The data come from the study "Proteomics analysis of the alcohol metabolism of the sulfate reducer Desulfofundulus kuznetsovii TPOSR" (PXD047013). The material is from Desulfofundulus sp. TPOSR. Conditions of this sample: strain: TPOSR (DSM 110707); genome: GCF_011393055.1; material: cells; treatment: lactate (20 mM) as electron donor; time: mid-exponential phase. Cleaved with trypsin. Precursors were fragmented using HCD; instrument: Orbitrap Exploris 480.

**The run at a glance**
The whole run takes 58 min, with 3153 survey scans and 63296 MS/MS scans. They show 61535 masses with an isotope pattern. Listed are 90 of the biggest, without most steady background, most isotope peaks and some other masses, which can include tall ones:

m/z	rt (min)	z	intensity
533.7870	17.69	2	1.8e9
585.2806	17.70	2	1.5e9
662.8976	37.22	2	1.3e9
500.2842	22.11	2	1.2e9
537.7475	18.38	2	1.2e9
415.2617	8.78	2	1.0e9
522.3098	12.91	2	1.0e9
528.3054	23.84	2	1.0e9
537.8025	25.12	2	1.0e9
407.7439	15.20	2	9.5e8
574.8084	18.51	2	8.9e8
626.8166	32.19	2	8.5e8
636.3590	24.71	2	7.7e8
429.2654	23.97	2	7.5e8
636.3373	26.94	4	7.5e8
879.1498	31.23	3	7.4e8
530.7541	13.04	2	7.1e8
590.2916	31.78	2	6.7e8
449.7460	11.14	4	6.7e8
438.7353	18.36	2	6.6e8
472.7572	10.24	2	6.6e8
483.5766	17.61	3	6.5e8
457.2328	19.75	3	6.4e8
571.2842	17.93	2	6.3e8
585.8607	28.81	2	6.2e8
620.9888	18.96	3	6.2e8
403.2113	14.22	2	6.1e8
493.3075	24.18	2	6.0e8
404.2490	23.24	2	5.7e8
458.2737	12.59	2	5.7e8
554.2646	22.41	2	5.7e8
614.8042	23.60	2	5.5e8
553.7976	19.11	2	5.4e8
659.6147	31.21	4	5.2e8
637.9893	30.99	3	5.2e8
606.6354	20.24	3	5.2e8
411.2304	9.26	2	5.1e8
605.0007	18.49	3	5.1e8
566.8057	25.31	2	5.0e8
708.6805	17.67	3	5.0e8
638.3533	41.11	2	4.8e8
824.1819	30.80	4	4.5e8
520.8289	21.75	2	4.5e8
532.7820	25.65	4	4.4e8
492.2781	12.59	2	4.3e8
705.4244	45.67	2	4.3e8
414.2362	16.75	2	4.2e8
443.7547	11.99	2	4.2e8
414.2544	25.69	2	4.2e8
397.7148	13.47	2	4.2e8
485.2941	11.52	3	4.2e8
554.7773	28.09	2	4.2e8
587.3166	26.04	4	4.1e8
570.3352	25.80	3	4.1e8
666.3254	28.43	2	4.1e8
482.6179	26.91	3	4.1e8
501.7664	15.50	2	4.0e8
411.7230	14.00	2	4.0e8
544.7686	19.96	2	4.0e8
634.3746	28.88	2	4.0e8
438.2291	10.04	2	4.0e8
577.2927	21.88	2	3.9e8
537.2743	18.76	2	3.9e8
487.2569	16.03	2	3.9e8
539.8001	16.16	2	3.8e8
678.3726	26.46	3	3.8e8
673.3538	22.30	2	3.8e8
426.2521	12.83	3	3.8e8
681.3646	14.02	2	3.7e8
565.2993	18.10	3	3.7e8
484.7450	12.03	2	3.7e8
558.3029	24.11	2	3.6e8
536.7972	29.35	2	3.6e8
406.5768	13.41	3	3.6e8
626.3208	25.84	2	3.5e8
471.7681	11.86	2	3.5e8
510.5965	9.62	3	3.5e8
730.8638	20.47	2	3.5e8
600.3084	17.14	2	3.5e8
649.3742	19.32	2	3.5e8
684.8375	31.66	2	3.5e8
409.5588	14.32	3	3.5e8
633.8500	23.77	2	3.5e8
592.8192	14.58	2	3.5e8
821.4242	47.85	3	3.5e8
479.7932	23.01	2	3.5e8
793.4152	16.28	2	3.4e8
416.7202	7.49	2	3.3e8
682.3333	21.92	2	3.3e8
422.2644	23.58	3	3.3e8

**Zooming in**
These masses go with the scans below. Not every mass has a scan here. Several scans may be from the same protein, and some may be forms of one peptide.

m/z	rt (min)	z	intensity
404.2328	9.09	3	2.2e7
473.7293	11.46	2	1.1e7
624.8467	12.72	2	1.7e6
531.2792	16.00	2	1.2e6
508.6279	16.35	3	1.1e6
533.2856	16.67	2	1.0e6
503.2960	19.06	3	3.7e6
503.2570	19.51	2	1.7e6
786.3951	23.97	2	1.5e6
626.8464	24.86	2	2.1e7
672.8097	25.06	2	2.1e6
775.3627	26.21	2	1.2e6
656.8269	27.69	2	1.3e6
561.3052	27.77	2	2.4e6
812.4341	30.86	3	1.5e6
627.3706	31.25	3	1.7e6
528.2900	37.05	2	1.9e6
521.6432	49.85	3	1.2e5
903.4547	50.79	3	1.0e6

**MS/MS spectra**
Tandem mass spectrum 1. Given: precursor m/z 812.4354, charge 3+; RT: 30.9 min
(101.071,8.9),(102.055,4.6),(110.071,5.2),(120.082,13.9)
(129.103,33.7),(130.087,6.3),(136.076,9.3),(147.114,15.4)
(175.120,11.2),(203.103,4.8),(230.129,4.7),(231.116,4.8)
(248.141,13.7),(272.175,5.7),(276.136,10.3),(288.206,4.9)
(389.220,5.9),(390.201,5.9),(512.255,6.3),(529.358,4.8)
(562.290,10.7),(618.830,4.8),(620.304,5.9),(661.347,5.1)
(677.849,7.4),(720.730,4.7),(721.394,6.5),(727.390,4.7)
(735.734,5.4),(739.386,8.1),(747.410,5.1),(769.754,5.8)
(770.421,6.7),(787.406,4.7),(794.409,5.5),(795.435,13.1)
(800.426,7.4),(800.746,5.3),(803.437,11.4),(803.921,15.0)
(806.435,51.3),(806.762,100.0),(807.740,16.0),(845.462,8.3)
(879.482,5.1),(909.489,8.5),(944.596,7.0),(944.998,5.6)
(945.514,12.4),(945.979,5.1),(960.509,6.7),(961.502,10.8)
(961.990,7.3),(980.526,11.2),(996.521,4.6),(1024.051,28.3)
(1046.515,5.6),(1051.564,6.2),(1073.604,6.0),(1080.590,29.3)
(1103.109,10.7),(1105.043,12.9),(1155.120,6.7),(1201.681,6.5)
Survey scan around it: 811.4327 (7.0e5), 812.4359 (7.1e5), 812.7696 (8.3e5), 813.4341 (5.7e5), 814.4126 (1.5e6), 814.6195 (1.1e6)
Annotation: {"101.071": "a1", "102.055": "E immonium", "120.082": "F immonium", "129.103": "y1-H2O", "130.087": "y1-NH3", "147.114": "y1", "248.141": "a2", "276.136": "b2", "389.220": "b3", "390.201": "y4", "562.290": "y6", "661.347": "y7", "720.730": "y21+++", "721.394": "y14-H2O++", "769.754": "y22+++", "787.406": "b14-NH3++", "806.435": "parent-H2O+++", "806.762": "parent-NH3+++", "845.462": "y9", "909.489": "y17++", "944.998": "y18++", "960.509": "y10", "980.526": "y19++", "1024.051": "y20++", "1073.604": "y11", "1080.590": "y21++"}
Peptide: QFISAAKTERETIDLAVATAGDK
ID confidence: almost certain
From: M18 family aminopeptidase (SAMN02745219_00808, A0A1M6D3I5, Desulfofundulus thermosubterraneus)

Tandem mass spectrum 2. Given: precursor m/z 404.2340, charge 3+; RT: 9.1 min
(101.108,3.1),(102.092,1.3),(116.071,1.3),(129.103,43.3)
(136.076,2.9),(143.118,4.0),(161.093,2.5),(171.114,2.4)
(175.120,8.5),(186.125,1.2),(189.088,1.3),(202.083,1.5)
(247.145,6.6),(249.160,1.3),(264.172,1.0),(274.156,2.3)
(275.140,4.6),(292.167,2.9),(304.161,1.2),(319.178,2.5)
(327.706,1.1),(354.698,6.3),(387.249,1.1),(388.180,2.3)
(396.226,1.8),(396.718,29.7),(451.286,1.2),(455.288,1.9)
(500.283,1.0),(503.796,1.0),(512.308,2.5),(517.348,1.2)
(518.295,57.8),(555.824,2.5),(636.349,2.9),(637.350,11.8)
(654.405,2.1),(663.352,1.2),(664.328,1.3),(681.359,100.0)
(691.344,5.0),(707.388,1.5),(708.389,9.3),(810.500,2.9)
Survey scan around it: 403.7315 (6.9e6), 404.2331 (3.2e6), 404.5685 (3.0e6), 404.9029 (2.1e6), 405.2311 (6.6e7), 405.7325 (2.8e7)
Annotation: nothing assigned
Peptide: no confident match

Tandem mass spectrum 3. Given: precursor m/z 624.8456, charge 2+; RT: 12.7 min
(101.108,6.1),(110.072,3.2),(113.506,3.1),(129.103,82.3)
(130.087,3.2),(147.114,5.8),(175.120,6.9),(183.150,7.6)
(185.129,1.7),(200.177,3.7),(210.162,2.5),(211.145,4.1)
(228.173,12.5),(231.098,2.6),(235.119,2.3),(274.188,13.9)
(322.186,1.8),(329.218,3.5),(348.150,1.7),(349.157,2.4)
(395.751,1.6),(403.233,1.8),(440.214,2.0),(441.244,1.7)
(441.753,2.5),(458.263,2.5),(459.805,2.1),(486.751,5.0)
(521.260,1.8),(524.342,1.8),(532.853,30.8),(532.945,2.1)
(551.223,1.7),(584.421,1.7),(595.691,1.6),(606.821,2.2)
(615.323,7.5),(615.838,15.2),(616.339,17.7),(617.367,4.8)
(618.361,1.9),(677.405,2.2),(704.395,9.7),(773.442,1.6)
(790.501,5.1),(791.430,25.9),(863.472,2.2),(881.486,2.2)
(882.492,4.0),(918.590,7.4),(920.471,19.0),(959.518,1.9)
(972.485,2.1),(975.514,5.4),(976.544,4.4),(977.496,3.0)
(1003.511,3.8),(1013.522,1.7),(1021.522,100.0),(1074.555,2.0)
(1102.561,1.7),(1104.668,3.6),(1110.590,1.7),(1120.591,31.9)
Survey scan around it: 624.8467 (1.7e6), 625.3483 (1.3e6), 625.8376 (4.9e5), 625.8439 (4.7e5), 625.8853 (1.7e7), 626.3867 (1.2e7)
Annotation: {"101.108": "a1", "175.120": "y1", "200.177": "a2", "210.162": "b2-H2O", "211.145": "b2-NH3", "228.173": "b2", "231.098": "int. TE", "274.188": "y2", "329.218": "b3", "403.233": "y3", "458.263": "b4", "615.838": "parent-H2O++", "616.339": "parent-NH3++", "617.367": "y5", "704.395": "y6", "791.430": "y7", "920.471": "y8", "975.514": "b9", "1003.511": "y9-H2O", "1021.522": "y9", "1120.591": "y10"}
Peptide: KVTESSTLEVR
ID confidence: almost certain
From: Transcription-repair-coupling factor (mfd, A0A1M6CV86, Desulfofundulus thermosubterraneus)

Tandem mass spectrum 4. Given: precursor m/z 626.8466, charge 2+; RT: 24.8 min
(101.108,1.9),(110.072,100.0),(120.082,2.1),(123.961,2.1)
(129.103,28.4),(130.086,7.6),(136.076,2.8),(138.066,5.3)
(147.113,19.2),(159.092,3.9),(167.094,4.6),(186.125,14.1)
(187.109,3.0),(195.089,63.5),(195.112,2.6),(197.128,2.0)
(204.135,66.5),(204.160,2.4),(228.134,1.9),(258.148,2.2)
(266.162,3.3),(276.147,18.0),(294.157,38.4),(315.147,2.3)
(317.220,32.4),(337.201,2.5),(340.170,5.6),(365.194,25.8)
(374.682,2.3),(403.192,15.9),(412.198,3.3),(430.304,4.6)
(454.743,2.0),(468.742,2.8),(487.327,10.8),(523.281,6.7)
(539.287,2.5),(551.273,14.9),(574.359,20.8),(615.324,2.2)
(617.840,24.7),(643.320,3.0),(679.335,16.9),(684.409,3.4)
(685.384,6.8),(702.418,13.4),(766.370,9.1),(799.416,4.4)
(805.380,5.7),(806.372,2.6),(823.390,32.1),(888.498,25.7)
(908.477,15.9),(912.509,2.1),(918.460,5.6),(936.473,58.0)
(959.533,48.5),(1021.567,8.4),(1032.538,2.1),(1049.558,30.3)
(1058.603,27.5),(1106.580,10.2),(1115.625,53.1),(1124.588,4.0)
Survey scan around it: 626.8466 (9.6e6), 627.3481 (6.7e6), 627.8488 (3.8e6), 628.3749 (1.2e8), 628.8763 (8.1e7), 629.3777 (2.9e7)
Annotation: {"101.108": "K immonium", "110.072": "H immonium", "129.103": "y1-H2O", "130.086": "y1-NH3", "147.113": "y1", "159.092": "W immonium", "167.094": "a2", "186.125": "y2-H2O", "187.109": "y2-NH3", "195.089": "b2", "204.135": "y2", "228.134": "int. GVA", "258.148": "int. SGL", "266.162": "a3", "276.147": "b3-H2O", "294.157": "b3", "315.147": "int. WQ", "317.220": "y3", "337.201": "a4", "340.170": "b6++", "365.194": "b4", "374.682": "b7-H2O++", "403.192": "b8-H2O++", "412.198": "b8++", "430.304": "y4", "468.742": "b9++", "487.327": "y5", "523.281": "a5", "551.273": "b5", "574.359": "y6", "617.840": "parent-H2O++", "679.335": "b6", "684.409": "y7-H2O", "702.418": "y7", "766.370": "b7", "805.380": "b8-H2O", "823.390": "b8", "888.498": "y8", "908.477": "a9", "918.460": "b9-H2O", "936.473": "b9", "959.533": "y9", "1021.567": "a10", "1032.538": "b10-NH3", "1049.558": "b10", "1058.603": "y10", "1106.580": "b11", "1115.625": "y11"}
Peptide: HGVAWQSGLLGK
ID confidence: almost certain
From: M18 family aminopeptidase (SAMN02745219_00808, A0A1M6D3I5, Desulfofundulus thermosubterraneus)

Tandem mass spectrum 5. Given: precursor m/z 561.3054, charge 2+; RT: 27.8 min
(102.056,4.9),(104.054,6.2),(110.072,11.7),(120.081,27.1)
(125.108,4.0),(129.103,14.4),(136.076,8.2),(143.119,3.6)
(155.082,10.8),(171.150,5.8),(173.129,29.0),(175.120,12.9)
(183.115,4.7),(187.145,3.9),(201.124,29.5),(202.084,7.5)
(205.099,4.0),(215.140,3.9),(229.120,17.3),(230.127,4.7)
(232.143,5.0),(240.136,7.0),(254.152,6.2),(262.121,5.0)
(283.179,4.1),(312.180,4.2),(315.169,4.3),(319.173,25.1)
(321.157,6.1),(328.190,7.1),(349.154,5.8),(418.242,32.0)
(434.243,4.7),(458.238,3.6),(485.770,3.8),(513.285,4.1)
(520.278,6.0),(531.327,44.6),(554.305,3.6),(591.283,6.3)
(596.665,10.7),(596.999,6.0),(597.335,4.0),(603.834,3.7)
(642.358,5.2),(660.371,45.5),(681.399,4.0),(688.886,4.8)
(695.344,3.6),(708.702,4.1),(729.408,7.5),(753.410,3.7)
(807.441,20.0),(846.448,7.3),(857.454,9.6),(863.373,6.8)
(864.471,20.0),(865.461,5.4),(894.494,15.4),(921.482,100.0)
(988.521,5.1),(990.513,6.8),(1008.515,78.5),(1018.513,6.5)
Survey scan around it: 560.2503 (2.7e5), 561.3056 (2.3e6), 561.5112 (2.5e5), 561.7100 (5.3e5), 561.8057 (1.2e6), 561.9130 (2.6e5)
Annotation: {"102.056": "E immonium", "120.081": "F immonium", "173.129": "a2", "175.120": "y1", "183.115": "b2-H2O", "201.124": "b2", "202.084": "int. SGG", "205.099": "int. GF", "232.143": "y2", "240.136": "b3-H2O", "262.121": "int. GGF", "315.169": "b4", "319.173": "y3", "349.154": "int. SGGF", "418.242": "y4", "531.327": "y5", "591.283": "b6", "642.358": "y6-H2O", "660.371": "y6", "807.441": "y7", "846.448": "y8-H2O", "921.482": "y9", "990.513": "y10-H2O", "1008.515": "y10"}
Peptide: LSGGFELVSGR
ID confidence: almost certain
From: Transcription-repair-coupling factor (mfd, A0A1M6CV86, Desulfofundulus thermosubterraneus)

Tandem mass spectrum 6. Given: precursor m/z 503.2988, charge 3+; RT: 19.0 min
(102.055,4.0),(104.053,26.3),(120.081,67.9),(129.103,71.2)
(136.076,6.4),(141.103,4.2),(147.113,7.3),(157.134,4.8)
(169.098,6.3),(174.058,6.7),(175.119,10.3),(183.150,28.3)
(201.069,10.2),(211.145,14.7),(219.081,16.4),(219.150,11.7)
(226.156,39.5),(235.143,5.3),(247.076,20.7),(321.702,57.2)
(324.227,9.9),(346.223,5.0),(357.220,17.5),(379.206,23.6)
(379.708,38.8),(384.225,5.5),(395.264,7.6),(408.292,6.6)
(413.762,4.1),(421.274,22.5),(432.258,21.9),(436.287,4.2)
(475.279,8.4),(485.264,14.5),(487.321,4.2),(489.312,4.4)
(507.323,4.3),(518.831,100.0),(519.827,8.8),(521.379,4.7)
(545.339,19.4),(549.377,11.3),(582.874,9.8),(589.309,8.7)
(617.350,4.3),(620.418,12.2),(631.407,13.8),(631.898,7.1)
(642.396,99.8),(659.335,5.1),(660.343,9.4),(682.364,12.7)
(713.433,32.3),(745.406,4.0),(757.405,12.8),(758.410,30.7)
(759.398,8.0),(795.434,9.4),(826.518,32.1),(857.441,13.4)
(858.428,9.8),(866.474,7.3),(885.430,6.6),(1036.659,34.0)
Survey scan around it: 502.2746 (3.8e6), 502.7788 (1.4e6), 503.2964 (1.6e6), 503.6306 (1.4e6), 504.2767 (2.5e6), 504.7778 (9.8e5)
Annotation: {"102.055": "E immonium", "104.053": "M immonium", "141.103": "int. AP-CO", "169.098": "int. AP", "175.119": "y1", "183.150": "int. PI-CO", "211.145": "int. PI", "219.081": "a2", "226.156": "int. PK", "247.076": "b2", "321.702": "y5++", "324.227": "int. PIL", "357.220": "y6++", "395.264": "int. PILA", "413.762": "y7++", "421.274": "y11+++", "432.258": "y3", "518.831": "y9++", "545.339": "y4", "549.377": "int. PKPIL", "582.874": "y10++", "620.418": "int. PKPILA", "631.407": "y11++", "642.396": "y5", "682.364": "b6", "713.433": "y6", "826.518": "y7", "866.474": "b8", "1036.659": "y9"}
Peptide: MDPKPILAPIKER
ID confidence: almost certain
From: Flagellar M-ring protein (SAMN02745219_01587, A0A1M6FXM6, Desulfofundulus thermosubterraneus)

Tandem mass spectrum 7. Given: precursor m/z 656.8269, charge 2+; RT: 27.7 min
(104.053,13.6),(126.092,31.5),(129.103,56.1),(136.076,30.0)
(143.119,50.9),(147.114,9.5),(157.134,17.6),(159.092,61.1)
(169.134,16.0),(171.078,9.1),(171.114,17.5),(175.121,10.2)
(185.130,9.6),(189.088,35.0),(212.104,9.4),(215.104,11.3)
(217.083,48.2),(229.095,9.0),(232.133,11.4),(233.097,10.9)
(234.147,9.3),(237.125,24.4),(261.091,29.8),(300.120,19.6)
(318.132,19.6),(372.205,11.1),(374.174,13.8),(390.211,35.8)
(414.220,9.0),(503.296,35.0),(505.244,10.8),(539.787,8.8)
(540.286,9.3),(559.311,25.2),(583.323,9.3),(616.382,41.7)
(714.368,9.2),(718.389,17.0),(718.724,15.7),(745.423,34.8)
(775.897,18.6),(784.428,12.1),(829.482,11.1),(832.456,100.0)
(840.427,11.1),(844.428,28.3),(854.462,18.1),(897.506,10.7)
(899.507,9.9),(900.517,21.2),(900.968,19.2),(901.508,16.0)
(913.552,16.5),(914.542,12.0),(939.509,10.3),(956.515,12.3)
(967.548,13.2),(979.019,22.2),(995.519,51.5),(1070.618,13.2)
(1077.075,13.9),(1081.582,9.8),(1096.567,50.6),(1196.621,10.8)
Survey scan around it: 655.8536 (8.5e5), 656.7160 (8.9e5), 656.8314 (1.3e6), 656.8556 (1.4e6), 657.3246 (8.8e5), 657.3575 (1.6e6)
Annotation: {"136.076": "Y immonium", "175.121": "y1", "189.088": "a2", "217.083": "b2", "300.120": "b3-H2O", "318.132": "b3", "372.205": "y4-H2O", "390.211": "y4", "503.296": "y5", "539.787": "y10-H2O++", "540.286": "y10-H2O++ 13C", "616.382": "y6", "745.423": "y7", "832.456": "y8", "995.519": "y9", "1096.567": "y10"}
Peptide: SETYSELLSAGR
ID confidence: almost certain
From: Transcription-repair-coupling factor (mfd, A0A1M6CV86, Desulfofundulus thermosubterraneus)

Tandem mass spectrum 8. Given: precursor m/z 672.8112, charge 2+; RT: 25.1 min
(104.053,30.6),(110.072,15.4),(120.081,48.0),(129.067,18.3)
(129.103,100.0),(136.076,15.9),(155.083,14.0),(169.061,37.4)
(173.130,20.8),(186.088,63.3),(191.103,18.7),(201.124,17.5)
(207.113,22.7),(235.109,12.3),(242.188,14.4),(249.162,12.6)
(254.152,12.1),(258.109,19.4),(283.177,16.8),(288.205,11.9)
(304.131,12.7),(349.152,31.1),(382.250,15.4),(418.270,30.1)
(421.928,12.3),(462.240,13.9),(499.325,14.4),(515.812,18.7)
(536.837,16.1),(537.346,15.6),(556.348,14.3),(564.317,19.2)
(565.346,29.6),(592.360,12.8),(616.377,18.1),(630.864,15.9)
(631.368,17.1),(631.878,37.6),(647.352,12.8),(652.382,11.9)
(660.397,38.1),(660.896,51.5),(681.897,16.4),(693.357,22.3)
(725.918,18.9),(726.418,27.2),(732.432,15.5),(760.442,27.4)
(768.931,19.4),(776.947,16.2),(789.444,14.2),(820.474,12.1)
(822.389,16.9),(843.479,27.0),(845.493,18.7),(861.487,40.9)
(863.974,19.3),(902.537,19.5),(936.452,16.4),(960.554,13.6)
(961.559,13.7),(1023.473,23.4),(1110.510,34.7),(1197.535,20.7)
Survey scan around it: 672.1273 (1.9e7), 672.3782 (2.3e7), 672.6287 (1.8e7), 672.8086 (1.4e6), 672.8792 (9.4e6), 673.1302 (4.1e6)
Annotation: {"120.081": "F immonium", "207.113": "a2", "235.109": "b2", "288.205": "y2", "304.131": "b3-H2O", "564.317": "y4", "693.357": "y5", "822.389": "y6", "936.452": "y7", "1023.473": "y8", "1110.510": "y9", "1197.535": "y10"}
Peptide: FSSSNEEFEIR
ID confidence: almost certain
From: Transcription-repair-coupling factor (mfd, A0A1M6CV86, Desulfofundulus thermosubterraneus)

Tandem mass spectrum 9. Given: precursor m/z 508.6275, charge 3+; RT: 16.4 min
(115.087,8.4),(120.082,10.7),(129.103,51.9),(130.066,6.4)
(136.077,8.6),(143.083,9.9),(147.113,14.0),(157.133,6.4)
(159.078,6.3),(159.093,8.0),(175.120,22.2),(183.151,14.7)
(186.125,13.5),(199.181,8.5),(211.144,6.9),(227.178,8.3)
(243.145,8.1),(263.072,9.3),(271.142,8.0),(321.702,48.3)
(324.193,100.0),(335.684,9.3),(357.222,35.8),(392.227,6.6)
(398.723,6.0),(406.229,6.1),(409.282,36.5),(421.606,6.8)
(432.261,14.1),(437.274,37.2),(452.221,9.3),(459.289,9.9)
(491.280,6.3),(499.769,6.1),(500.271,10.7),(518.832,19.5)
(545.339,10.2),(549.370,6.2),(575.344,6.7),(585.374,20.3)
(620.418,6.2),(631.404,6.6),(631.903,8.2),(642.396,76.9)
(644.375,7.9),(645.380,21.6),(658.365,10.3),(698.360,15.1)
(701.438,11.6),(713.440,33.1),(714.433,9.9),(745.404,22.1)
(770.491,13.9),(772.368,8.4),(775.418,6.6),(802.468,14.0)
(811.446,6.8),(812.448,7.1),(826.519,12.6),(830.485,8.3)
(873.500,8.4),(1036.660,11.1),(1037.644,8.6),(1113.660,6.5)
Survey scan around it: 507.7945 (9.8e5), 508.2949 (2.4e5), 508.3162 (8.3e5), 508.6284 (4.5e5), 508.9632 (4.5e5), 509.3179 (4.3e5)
Compared with scan 6, the neutral mass is about 15.99 Da heavier. The peaks in common include scan 6's y5, y5++, y6, y6++, y7, y9, y9++ and y11++. Moved by the same mass: that scan's b6 to 698.360.
Annotation: {"175.120": "y1", "263.072": "b2", "321.702": "y5++", "357.222": "y6++", "406.229": "b7++", "432.261": "y3", "518.832": "y9++", "545.339": "y4", "620.418": "int. PKPILA", "631.404": "y11++", "631.903": "y11++ 13C", "642.396": "y5", "698.360": "b6", "713.440": "y6", "811.446": "b7", "826.519": "y7", "1036.660": "y9"}
Peptide: M[Oxidation]DPKPILAPIKER
ID confidence: almost certain
From: Flagellar M-ring protein (SAMN02745219_01587, A0A1M6FXM6, Desulfofundulus thermosubterraneus)

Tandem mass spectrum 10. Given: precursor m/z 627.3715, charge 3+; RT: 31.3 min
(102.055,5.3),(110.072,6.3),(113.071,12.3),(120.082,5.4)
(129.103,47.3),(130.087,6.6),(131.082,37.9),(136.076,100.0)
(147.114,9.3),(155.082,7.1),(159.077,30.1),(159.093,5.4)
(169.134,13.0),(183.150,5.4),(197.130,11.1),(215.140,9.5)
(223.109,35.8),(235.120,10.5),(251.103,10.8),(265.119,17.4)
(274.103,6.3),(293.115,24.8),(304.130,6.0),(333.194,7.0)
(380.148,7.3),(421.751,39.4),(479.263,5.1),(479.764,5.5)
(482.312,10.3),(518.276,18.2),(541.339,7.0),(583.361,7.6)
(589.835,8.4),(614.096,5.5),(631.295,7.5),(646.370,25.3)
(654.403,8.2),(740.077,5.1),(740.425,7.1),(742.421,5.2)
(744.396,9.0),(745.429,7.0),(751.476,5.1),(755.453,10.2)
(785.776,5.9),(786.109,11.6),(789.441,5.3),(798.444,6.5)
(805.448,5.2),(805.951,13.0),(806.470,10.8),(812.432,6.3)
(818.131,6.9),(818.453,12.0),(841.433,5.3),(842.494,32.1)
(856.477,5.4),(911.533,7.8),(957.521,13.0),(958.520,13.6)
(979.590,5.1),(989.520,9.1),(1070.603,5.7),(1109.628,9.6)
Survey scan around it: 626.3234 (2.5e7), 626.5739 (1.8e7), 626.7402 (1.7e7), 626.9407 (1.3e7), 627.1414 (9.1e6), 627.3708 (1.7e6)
Annotation: {"482.312": "y4", "583.361": "y5", "654.403": "y6", "755.453": "y7", "798.444": "b7", "911.533": "b8"}
Peptide: LKQDVDVLTLTATPIPR
ID confidence: highly likely
From: Transcription-repair-coupling factor (mfd, A0A1M6CV86, Desulfofundulus thermosubterraneus)

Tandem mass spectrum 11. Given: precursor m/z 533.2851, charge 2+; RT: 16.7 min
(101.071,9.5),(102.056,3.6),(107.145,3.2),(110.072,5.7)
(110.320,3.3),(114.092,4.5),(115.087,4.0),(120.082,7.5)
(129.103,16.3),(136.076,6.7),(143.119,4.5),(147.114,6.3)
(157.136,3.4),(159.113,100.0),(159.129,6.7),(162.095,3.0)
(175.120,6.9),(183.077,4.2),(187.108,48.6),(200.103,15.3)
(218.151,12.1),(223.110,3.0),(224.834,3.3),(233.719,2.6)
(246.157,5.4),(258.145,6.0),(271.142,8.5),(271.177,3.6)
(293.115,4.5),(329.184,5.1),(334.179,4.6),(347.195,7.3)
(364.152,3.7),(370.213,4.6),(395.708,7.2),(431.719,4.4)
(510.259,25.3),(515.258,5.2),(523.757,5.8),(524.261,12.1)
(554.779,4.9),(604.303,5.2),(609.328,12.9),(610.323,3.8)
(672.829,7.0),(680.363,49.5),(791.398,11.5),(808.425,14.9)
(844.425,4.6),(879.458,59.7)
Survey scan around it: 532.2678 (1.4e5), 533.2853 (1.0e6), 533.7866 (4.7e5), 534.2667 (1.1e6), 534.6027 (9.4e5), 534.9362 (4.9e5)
Annotation: {"101.071": "Q immonium", "102.056": "E immonium", "129.103": "y1-H2O", "136.076": "Y immonium", "147.114": "y1", "159.113": "a2", "187.108": "b2", "200.103": "int. AQ", "218.151": "y2", "258.145": "b3", "271.142": "int. AQA", "293.115": "int. YE", "329.184": "y3-H2O", "334.179": "int. AVY", "347.195": "y3", "364.152": "int. YEA", "370.213": "int. VAQA", "395.708": "y7-H2O++", "431.719": "y8-NH3++", "510.259": "y4", "609.328": "y5", "680.363": "y6", "791.398": "y7-NH3", "808.425": "y7", "879.458": "y8"}
Peptide: SVAQAVYEAK
ID confidence: almost certain
From: Copper amine oxidase-like N-terminal domain-containing protein (GFC01_14915, A0A6N7IWI9, Desulfofundulus thermobenzoicus)

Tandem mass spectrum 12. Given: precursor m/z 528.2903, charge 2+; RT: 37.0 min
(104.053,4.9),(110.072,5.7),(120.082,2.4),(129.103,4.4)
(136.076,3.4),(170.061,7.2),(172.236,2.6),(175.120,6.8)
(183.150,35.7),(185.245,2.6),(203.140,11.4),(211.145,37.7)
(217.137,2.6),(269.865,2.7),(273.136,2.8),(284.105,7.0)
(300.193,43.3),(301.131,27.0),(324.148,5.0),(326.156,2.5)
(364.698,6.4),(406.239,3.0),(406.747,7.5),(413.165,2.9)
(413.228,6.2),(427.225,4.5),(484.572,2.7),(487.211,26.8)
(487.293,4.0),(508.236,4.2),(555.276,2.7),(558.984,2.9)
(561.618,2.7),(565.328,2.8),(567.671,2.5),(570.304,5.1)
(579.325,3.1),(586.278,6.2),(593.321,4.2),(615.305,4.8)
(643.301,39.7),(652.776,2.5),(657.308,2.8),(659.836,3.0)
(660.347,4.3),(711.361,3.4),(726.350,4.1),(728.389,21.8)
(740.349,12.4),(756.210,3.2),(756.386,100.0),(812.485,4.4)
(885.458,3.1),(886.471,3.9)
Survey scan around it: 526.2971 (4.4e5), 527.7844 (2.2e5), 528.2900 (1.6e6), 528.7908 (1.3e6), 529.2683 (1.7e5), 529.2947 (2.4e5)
Annotation: {"110.072": "H immonium", "136.076": "Y immonium", "183.150": "int. IP-CO", "203.140": "y2", "211.145": "int. IP", "273.136": "a2", "300.193": "y3", "301.131": "b2", "324.148": "int. HW", "427.225": "b7++", "487.211": "b3", "586.278": "b4", "615.305": "a5", "643.301": "b5", "728.389": "a6", "756.386": "b6"}
Peptide: YHWVGIPLA
ID confidence: almost certain
From: M18 family aminopeptidase (SAMN02745219_00808, A0A1M6D3I5, Desulfofundulus thermosubterraneus)

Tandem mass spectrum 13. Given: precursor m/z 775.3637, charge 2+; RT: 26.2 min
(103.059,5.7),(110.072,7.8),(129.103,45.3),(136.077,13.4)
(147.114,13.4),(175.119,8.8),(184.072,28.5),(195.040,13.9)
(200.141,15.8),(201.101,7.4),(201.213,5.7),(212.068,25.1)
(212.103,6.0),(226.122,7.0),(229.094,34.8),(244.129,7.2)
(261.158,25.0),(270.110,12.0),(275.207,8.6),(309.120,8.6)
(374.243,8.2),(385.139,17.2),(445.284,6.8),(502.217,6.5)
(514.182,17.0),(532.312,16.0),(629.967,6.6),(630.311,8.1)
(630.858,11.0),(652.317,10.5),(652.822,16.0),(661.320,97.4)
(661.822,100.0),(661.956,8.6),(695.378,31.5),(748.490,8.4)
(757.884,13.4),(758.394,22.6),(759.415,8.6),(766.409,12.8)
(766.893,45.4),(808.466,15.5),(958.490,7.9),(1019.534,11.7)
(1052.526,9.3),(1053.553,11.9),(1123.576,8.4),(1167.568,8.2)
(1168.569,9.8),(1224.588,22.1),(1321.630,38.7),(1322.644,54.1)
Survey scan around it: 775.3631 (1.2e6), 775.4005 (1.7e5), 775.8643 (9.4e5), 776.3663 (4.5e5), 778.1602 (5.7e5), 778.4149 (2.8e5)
Annotation: {"129.103": "y1-H2O", "136.077": "Y immonium", "147.114": "y1", "201.101": "a2", "212.068": "b2-NH3", "212.103": "int. NP", "229.094": "b2", "244.129": "y2-NH3", "261.158": "y2", "270.110": "int. PGD", "309.120": "b3-NH3", "374.243": "y3", "385.139": "int. PGDD", "445.284": "y4", "514.182": "int. PGDDE", "532.312": "y5", "652.317": "y12-H2O++", "652.822": "y12-H2O++ 13C", "661.320": "y12++", "661.822": "y12++ 13C", "695.378": "y6", "808.466": "y7", "1052.526": "y9", "1167.568": "y10", "1168.569": "y10 13C", "1224.588": "y11", "1321.630": "y12", "1322.644": "y12 13C"}
Peptide: NNPGDDEIYSALNK
ID confidence: almost certain
From: Copper amine oxidase-like N-terminal domain-containing protein (GFC01_14915, A0A6N7IWI9, Desulfofundulus thermobenzoicus)

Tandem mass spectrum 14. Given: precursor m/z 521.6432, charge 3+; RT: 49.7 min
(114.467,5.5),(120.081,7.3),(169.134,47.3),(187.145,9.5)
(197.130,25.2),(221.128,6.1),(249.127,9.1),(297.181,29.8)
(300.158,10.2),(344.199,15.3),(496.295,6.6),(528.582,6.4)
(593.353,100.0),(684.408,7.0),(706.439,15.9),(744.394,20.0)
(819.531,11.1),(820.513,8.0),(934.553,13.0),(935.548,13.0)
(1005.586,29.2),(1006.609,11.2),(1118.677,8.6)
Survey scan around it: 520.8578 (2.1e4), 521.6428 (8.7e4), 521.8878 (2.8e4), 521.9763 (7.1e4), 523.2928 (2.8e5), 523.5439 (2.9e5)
Annotation: {"120.081": "F immonium", "169.134": "a2", "197.130": "b2", "297.181": "y5++", "300.158": "int. IAD", "344.199": "b3", "496.295": "y4", "593.353": "y5", "706.439": "y6", "744.394": "b7", "819.531": "y7", "934.553": "y8", "1005.586": "y9", "1118.677": "y10"}
Peptide: PVFTIADLLPHLAR
ID confidence: almost certain
From: M18 family aminopeptidase (SAMN02745219_00808, A0A1M6D3I5, Desulfofundulus thermosubterraneus)

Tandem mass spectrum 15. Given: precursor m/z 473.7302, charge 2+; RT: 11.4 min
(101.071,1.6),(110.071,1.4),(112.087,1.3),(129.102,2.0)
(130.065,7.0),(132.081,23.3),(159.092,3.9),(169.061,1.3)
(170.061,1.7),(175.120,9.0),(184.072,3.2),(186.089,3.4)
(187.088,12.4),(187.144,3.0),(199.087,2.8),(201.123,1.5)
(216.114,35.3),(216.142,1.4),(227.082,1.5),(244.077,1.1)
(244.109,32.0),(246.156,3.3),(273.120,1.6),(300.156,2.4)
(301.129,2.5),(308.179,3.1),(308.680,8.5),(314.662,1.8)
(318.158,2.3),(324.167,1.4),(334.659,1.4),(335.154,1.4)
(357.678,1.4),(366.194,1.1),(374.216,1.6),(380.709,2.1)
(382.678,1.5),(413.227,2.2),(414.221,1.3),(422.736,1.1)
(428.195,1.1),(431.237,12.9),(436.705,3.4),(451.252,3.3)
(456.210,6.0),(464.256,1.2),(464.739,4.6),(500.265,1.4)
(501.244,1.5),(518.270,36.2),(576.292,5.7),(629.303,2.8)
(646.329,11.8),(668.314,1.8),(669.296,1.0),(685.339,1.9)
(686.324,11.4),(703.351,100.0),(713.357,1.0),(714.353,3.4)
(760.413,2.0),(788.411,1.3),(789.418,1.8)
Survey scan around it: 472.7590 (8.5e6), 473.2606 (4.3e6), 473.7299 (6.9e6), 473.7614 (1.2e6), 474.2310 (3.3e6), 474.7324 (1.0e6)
Annotation: {"101.071": "Q immonium", "112.087": "R-NH3 immonium", "159.092": "W immonium", "175.120": "y1", "186.089": "int. GQ", "216.114": "a2", "244.109": "b2", "246.156": "y2", "273.120": "int. GQS", "301.129": "b3", "314.662": "y6-H2O++", "374.216": "y3", "413.227": "y4-H2O", "431.237": "y4", "436.705": "y8-NH3++", "501.244": "y5-NH3", "518.270": "y5", "629.303": "y6-NH3", "646.329": "y6", "685.339": "y7-H2O", "686.324": "y7-NH3", "703.351": "y7"}
Peptide: GWGQSGQAR
ID confidence: almost certain
From: a variant or close relative of Copper amine oxidase-like N-terminal domain-containing protein (GFC01_14915, A0A6N7IWI9, Desulfofundulus thermobenzoicus)

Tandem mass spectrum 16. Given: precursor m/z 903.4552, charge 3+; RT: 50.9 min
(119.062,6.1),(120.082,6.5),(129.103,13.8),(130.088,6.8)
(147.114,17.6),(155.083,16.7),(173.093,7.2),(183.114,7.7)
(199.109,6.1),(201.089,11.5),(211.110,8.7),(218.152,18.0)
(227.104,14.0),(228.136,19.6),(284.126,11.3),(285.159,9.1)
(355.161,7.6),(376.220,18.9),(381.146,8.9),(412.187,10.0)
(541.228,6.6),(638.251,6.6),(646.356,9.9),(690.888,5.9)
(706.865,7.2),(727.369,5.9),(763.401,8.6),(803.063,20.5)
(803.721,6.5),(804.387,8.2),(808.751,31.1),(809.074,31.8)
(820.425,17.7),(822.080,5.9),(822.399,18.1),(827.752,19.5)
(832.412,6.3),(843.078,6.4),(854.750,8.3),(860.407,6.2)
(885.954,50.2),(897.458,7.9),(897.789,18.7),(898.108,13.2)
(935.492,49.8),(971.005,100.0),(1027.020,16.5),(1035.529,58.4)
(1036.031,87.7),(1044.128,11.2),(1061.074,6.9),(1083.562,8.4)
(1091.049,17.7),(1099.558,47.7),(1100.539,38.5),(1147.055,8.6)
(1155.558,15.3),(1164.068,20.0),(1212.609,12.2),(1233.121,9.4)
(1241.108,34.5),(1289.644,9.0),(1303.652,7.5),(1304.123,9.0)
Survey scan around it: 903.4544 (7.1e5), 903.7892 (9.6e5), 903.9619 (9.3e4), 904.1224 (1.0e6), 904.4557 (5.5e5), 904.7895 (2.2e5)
Annotation: {"120.082": "F immonium", "129.103": "y1-H2O", "130.088": "y1-NH3", "147.114": "y1", "155.083": "int. GP", "173.093": "int. EA-CO", "199.109": "int. PE-CO", "201.089": "int. EA", "211.110": "b2-NH3", "218.152": "y2", "227.104": "int. PE", "228.136": "b2", "284.126": "int. GPE", "285.159": "b3", "376.220": "y4", "412.187": "int. GPEQ", "706.865": "y12++", "763.401": "y13++", "820.425": "y14++", "827.752": "y22+++", "885.954": "y15++", "897.458": "parent-H2O+++", "897.789": "parent-NH3+++", "935.492": "y16++", "971.005": "y17++", "1027.020": "y18-NH3++", "1035.529": "y18++", "1036.031": "y18++ 13C", "1091.049": "y19-NH3++", "1099.558": "y19++", "1155.558": "y20-NH3++", "1164.068": "y20++", "1212.609": "y21++", "1241.108": "y22++", "1289.644": "y23-NH3++"}
Peptide: LNGPEQEAVMNLAEEYRQFISAAK
ID confidence: almost certain
From: M18 family aminopeptidase (SAMN02745219_00808, A0A1M6D3I5, Desulfofundulus thermosubterraneus)

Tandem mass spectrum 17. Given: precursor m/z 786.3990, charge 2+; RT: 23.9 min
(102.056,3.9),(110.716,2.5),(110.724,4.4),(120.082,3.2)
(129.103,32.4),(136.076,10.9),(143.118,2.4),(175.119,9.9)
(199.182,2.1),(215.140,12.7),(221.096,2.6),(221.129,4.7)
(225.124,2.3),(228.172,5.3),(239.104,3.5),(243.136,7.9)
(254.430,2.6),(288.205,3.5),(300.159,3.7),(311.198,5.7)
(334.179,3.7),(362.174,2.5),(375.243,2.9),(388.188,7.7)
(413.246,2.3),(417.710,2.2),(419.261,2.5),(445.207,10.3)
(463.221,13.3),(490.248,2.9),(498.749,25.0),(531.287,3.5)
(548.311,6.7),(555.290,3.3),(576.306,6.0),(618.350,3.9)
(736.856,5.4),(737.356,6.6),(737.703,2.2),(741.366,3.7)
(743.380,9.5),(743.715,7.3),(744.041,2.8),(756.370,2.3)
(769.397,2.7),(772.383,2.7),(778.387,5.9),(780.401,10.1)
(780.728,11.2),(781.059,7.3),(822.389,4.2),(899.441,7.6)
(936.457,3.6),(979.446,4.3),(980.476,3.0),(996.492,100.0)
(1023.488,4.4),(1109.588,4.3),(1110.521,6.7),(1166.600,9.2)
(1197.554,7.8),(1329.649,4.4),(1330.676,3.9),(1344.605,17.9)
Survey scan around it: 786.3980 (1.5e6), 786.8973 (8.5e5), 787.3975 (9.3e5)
Against scan 8, the neutral mass is about 227.18 Da heavier. Recurring here: that scan's y2, y6, y7, y8, y9 and y10.
Annotation: {"102.056": "E immonium", "120.082": "F immonium", "175.119": "y1", "228.172": "b2", "288.205": "y2", "375.243": "b3", "531.287": "b5-H2O", "736.856": "y12++", "737.356": "y12++ 13C", "822.389": "y6", "936.457": "y7", "1023.488": "y8", "1110.521": "y9", "1197.554": "y10", "1344.605": "y11"}
Peptide: VKFSSSNEEFEIR
ID confidence: highly likely
From: Transcription-repair-coupling factor (mfd, A0A1M6CV86, Desulfofundulus thermosubterraneus)

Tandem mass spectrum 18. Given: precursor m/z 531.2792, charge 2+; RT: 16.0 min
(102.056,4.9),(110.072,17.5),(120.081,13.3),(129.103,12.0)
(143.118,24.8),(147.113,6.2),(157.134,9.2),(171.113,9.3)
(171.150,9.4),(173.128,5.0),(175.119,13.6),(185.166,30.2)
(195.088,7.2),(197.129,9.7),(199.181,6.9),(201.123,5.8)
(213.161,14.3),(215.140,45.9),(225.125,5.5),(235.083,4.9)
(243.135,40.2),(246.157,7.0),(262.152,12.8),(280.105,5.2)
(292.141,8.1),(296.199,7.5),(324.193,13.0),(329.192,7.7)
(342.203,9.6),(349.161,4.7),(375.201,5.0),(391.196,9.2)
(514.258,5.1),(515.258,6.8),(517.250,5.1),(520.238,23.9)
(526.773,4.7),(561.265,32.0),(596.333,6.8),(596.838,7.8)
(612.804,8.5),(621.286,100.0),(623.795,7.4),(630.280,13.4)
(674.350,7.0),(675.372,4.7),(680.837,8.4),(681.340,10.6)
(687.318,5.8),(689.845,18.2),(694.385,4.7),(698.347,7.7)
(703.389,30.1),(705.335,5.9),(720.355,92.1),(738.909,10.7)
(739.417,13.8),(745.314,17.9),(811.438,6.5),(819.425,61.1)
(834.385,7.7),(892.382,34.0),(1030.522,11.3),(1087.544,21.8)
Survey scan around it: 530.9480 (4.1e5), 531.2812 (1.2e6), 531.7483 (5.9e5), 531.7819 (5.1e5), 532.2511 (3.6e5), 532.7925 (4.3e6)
Annotation: {"102.056": "a1", "173.128": "int. VT-CO", "175.119": "y1", "201.123": "int. VT", "215.140": "a2", "225.125": "b2-H2O", "243.135": "b2", "262.152": "y2", "324.193": "b3-H2O", "342.203": "b3", "391.196": "y3", "520.238": "y4", "621.286": "y5", "720.355": "y6", "819.425": "y7"}
Peptide: ELVVTEESR
ID confidence: almost certain
From: Transcription-repair-coupling factor (mfd, A0A1M6CV86, Desulfofundulus thermosubterraneus)
Probable co-eluting peptide: VLPGHGPASTIGEEAR/3 at m/z 530.95, with b2 213.161, y2 246.157, y3 375.201, y5 561.265, y6 674.350, y10 1030.522, y11 1087.544

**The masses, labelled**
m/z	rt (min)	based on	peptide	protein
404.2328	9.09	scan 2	not assigned	-
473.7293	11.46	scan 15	GWGQSGQAR	a variant or close relative of Copper amine oxidase-like N-terminal domain-containing protein (A0A6N7IWI9)
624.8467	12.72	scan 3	KVTESSTLEVR	mfd
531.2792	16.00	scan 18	ELVVTEESR	mfd
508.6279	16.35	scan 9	M[Oxidation]DPKPILAPIKER	Flagellar M-ring protein (A0A1M6FXM6)
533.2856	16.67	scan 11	SVAQAVYEAK	Copper amine oxidase-like N-terminal domain-containing protein (A0A6N7IWI9)
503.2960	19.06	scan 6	MDPKPILAPIKER	Flagellar M-ring protein (A0A1M6FXM6)
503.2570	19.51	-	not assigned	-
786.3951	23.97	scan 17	VKFSSSNEEFEIR	mfd
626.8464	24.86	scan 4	HGVAWQSGLLGK	M18 family aminopeptidase (A0A1M6D3I5)
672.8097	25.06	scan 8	FSSSNEEFEIR	mfd
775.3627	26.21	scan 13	NNPGDDEIYSALNK	Copper amine oxidase-like N-terminal domain-containing protein (A0A6N7IWI9)
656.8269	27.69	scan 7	SETYSELLSAGR	mfd
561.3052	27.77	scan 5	LSGGFELVSGR	mfd
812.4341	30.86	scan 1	QFISAAKTERETIDLAVATAGDK	M18 family aminopeptidase (A0A1M6D3I5)
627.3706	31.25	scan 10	LKQDVDVLTLTATPIPR	mfd
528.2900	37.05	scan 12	YHWVGIPLA	M18 family aminopeptidase (A0A1M6D3I5)
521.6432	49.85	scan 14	PVFTIADLLPHLAR	M18 family aminopeptidase (A0A1M6D3I5)
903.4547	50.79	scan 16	LNGPEQEAVMNLAEEYRQFISAAK	M18 family aminopeptidase (A0A1M6D3I5)

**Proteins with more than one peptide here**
- Scans 1, 4, 12, 14 and 16: 5 peptides of M18 family aminopeptidase (SAMN02745219_00808, A0A1M6D3I5, Desulfofundulus thermosubterraneus). These scans cover residues 18-57, 136-144, 168-181 and 398-409 of its 464 residues.
- Scans 3, 5, 7, 8, 10, 17 and 18: 7 peptides of Transcription-repair-coupling factor (mfd, A0A1M6CV86, Desulfofundulus thermosubterraneus). These scans cover residues 228-236, 253-263, 330-341, 461-471, 773-789 and 1134-1146 of its 1179 residues.
- Scans 11, 13 and 15: 3 peptides of Copper amine oxidase-like N-terminal domain-containing protein (GFC01_14915, A0A6N7IWI9, Desulfofundulus thermobenzoicus) or of its close relatives.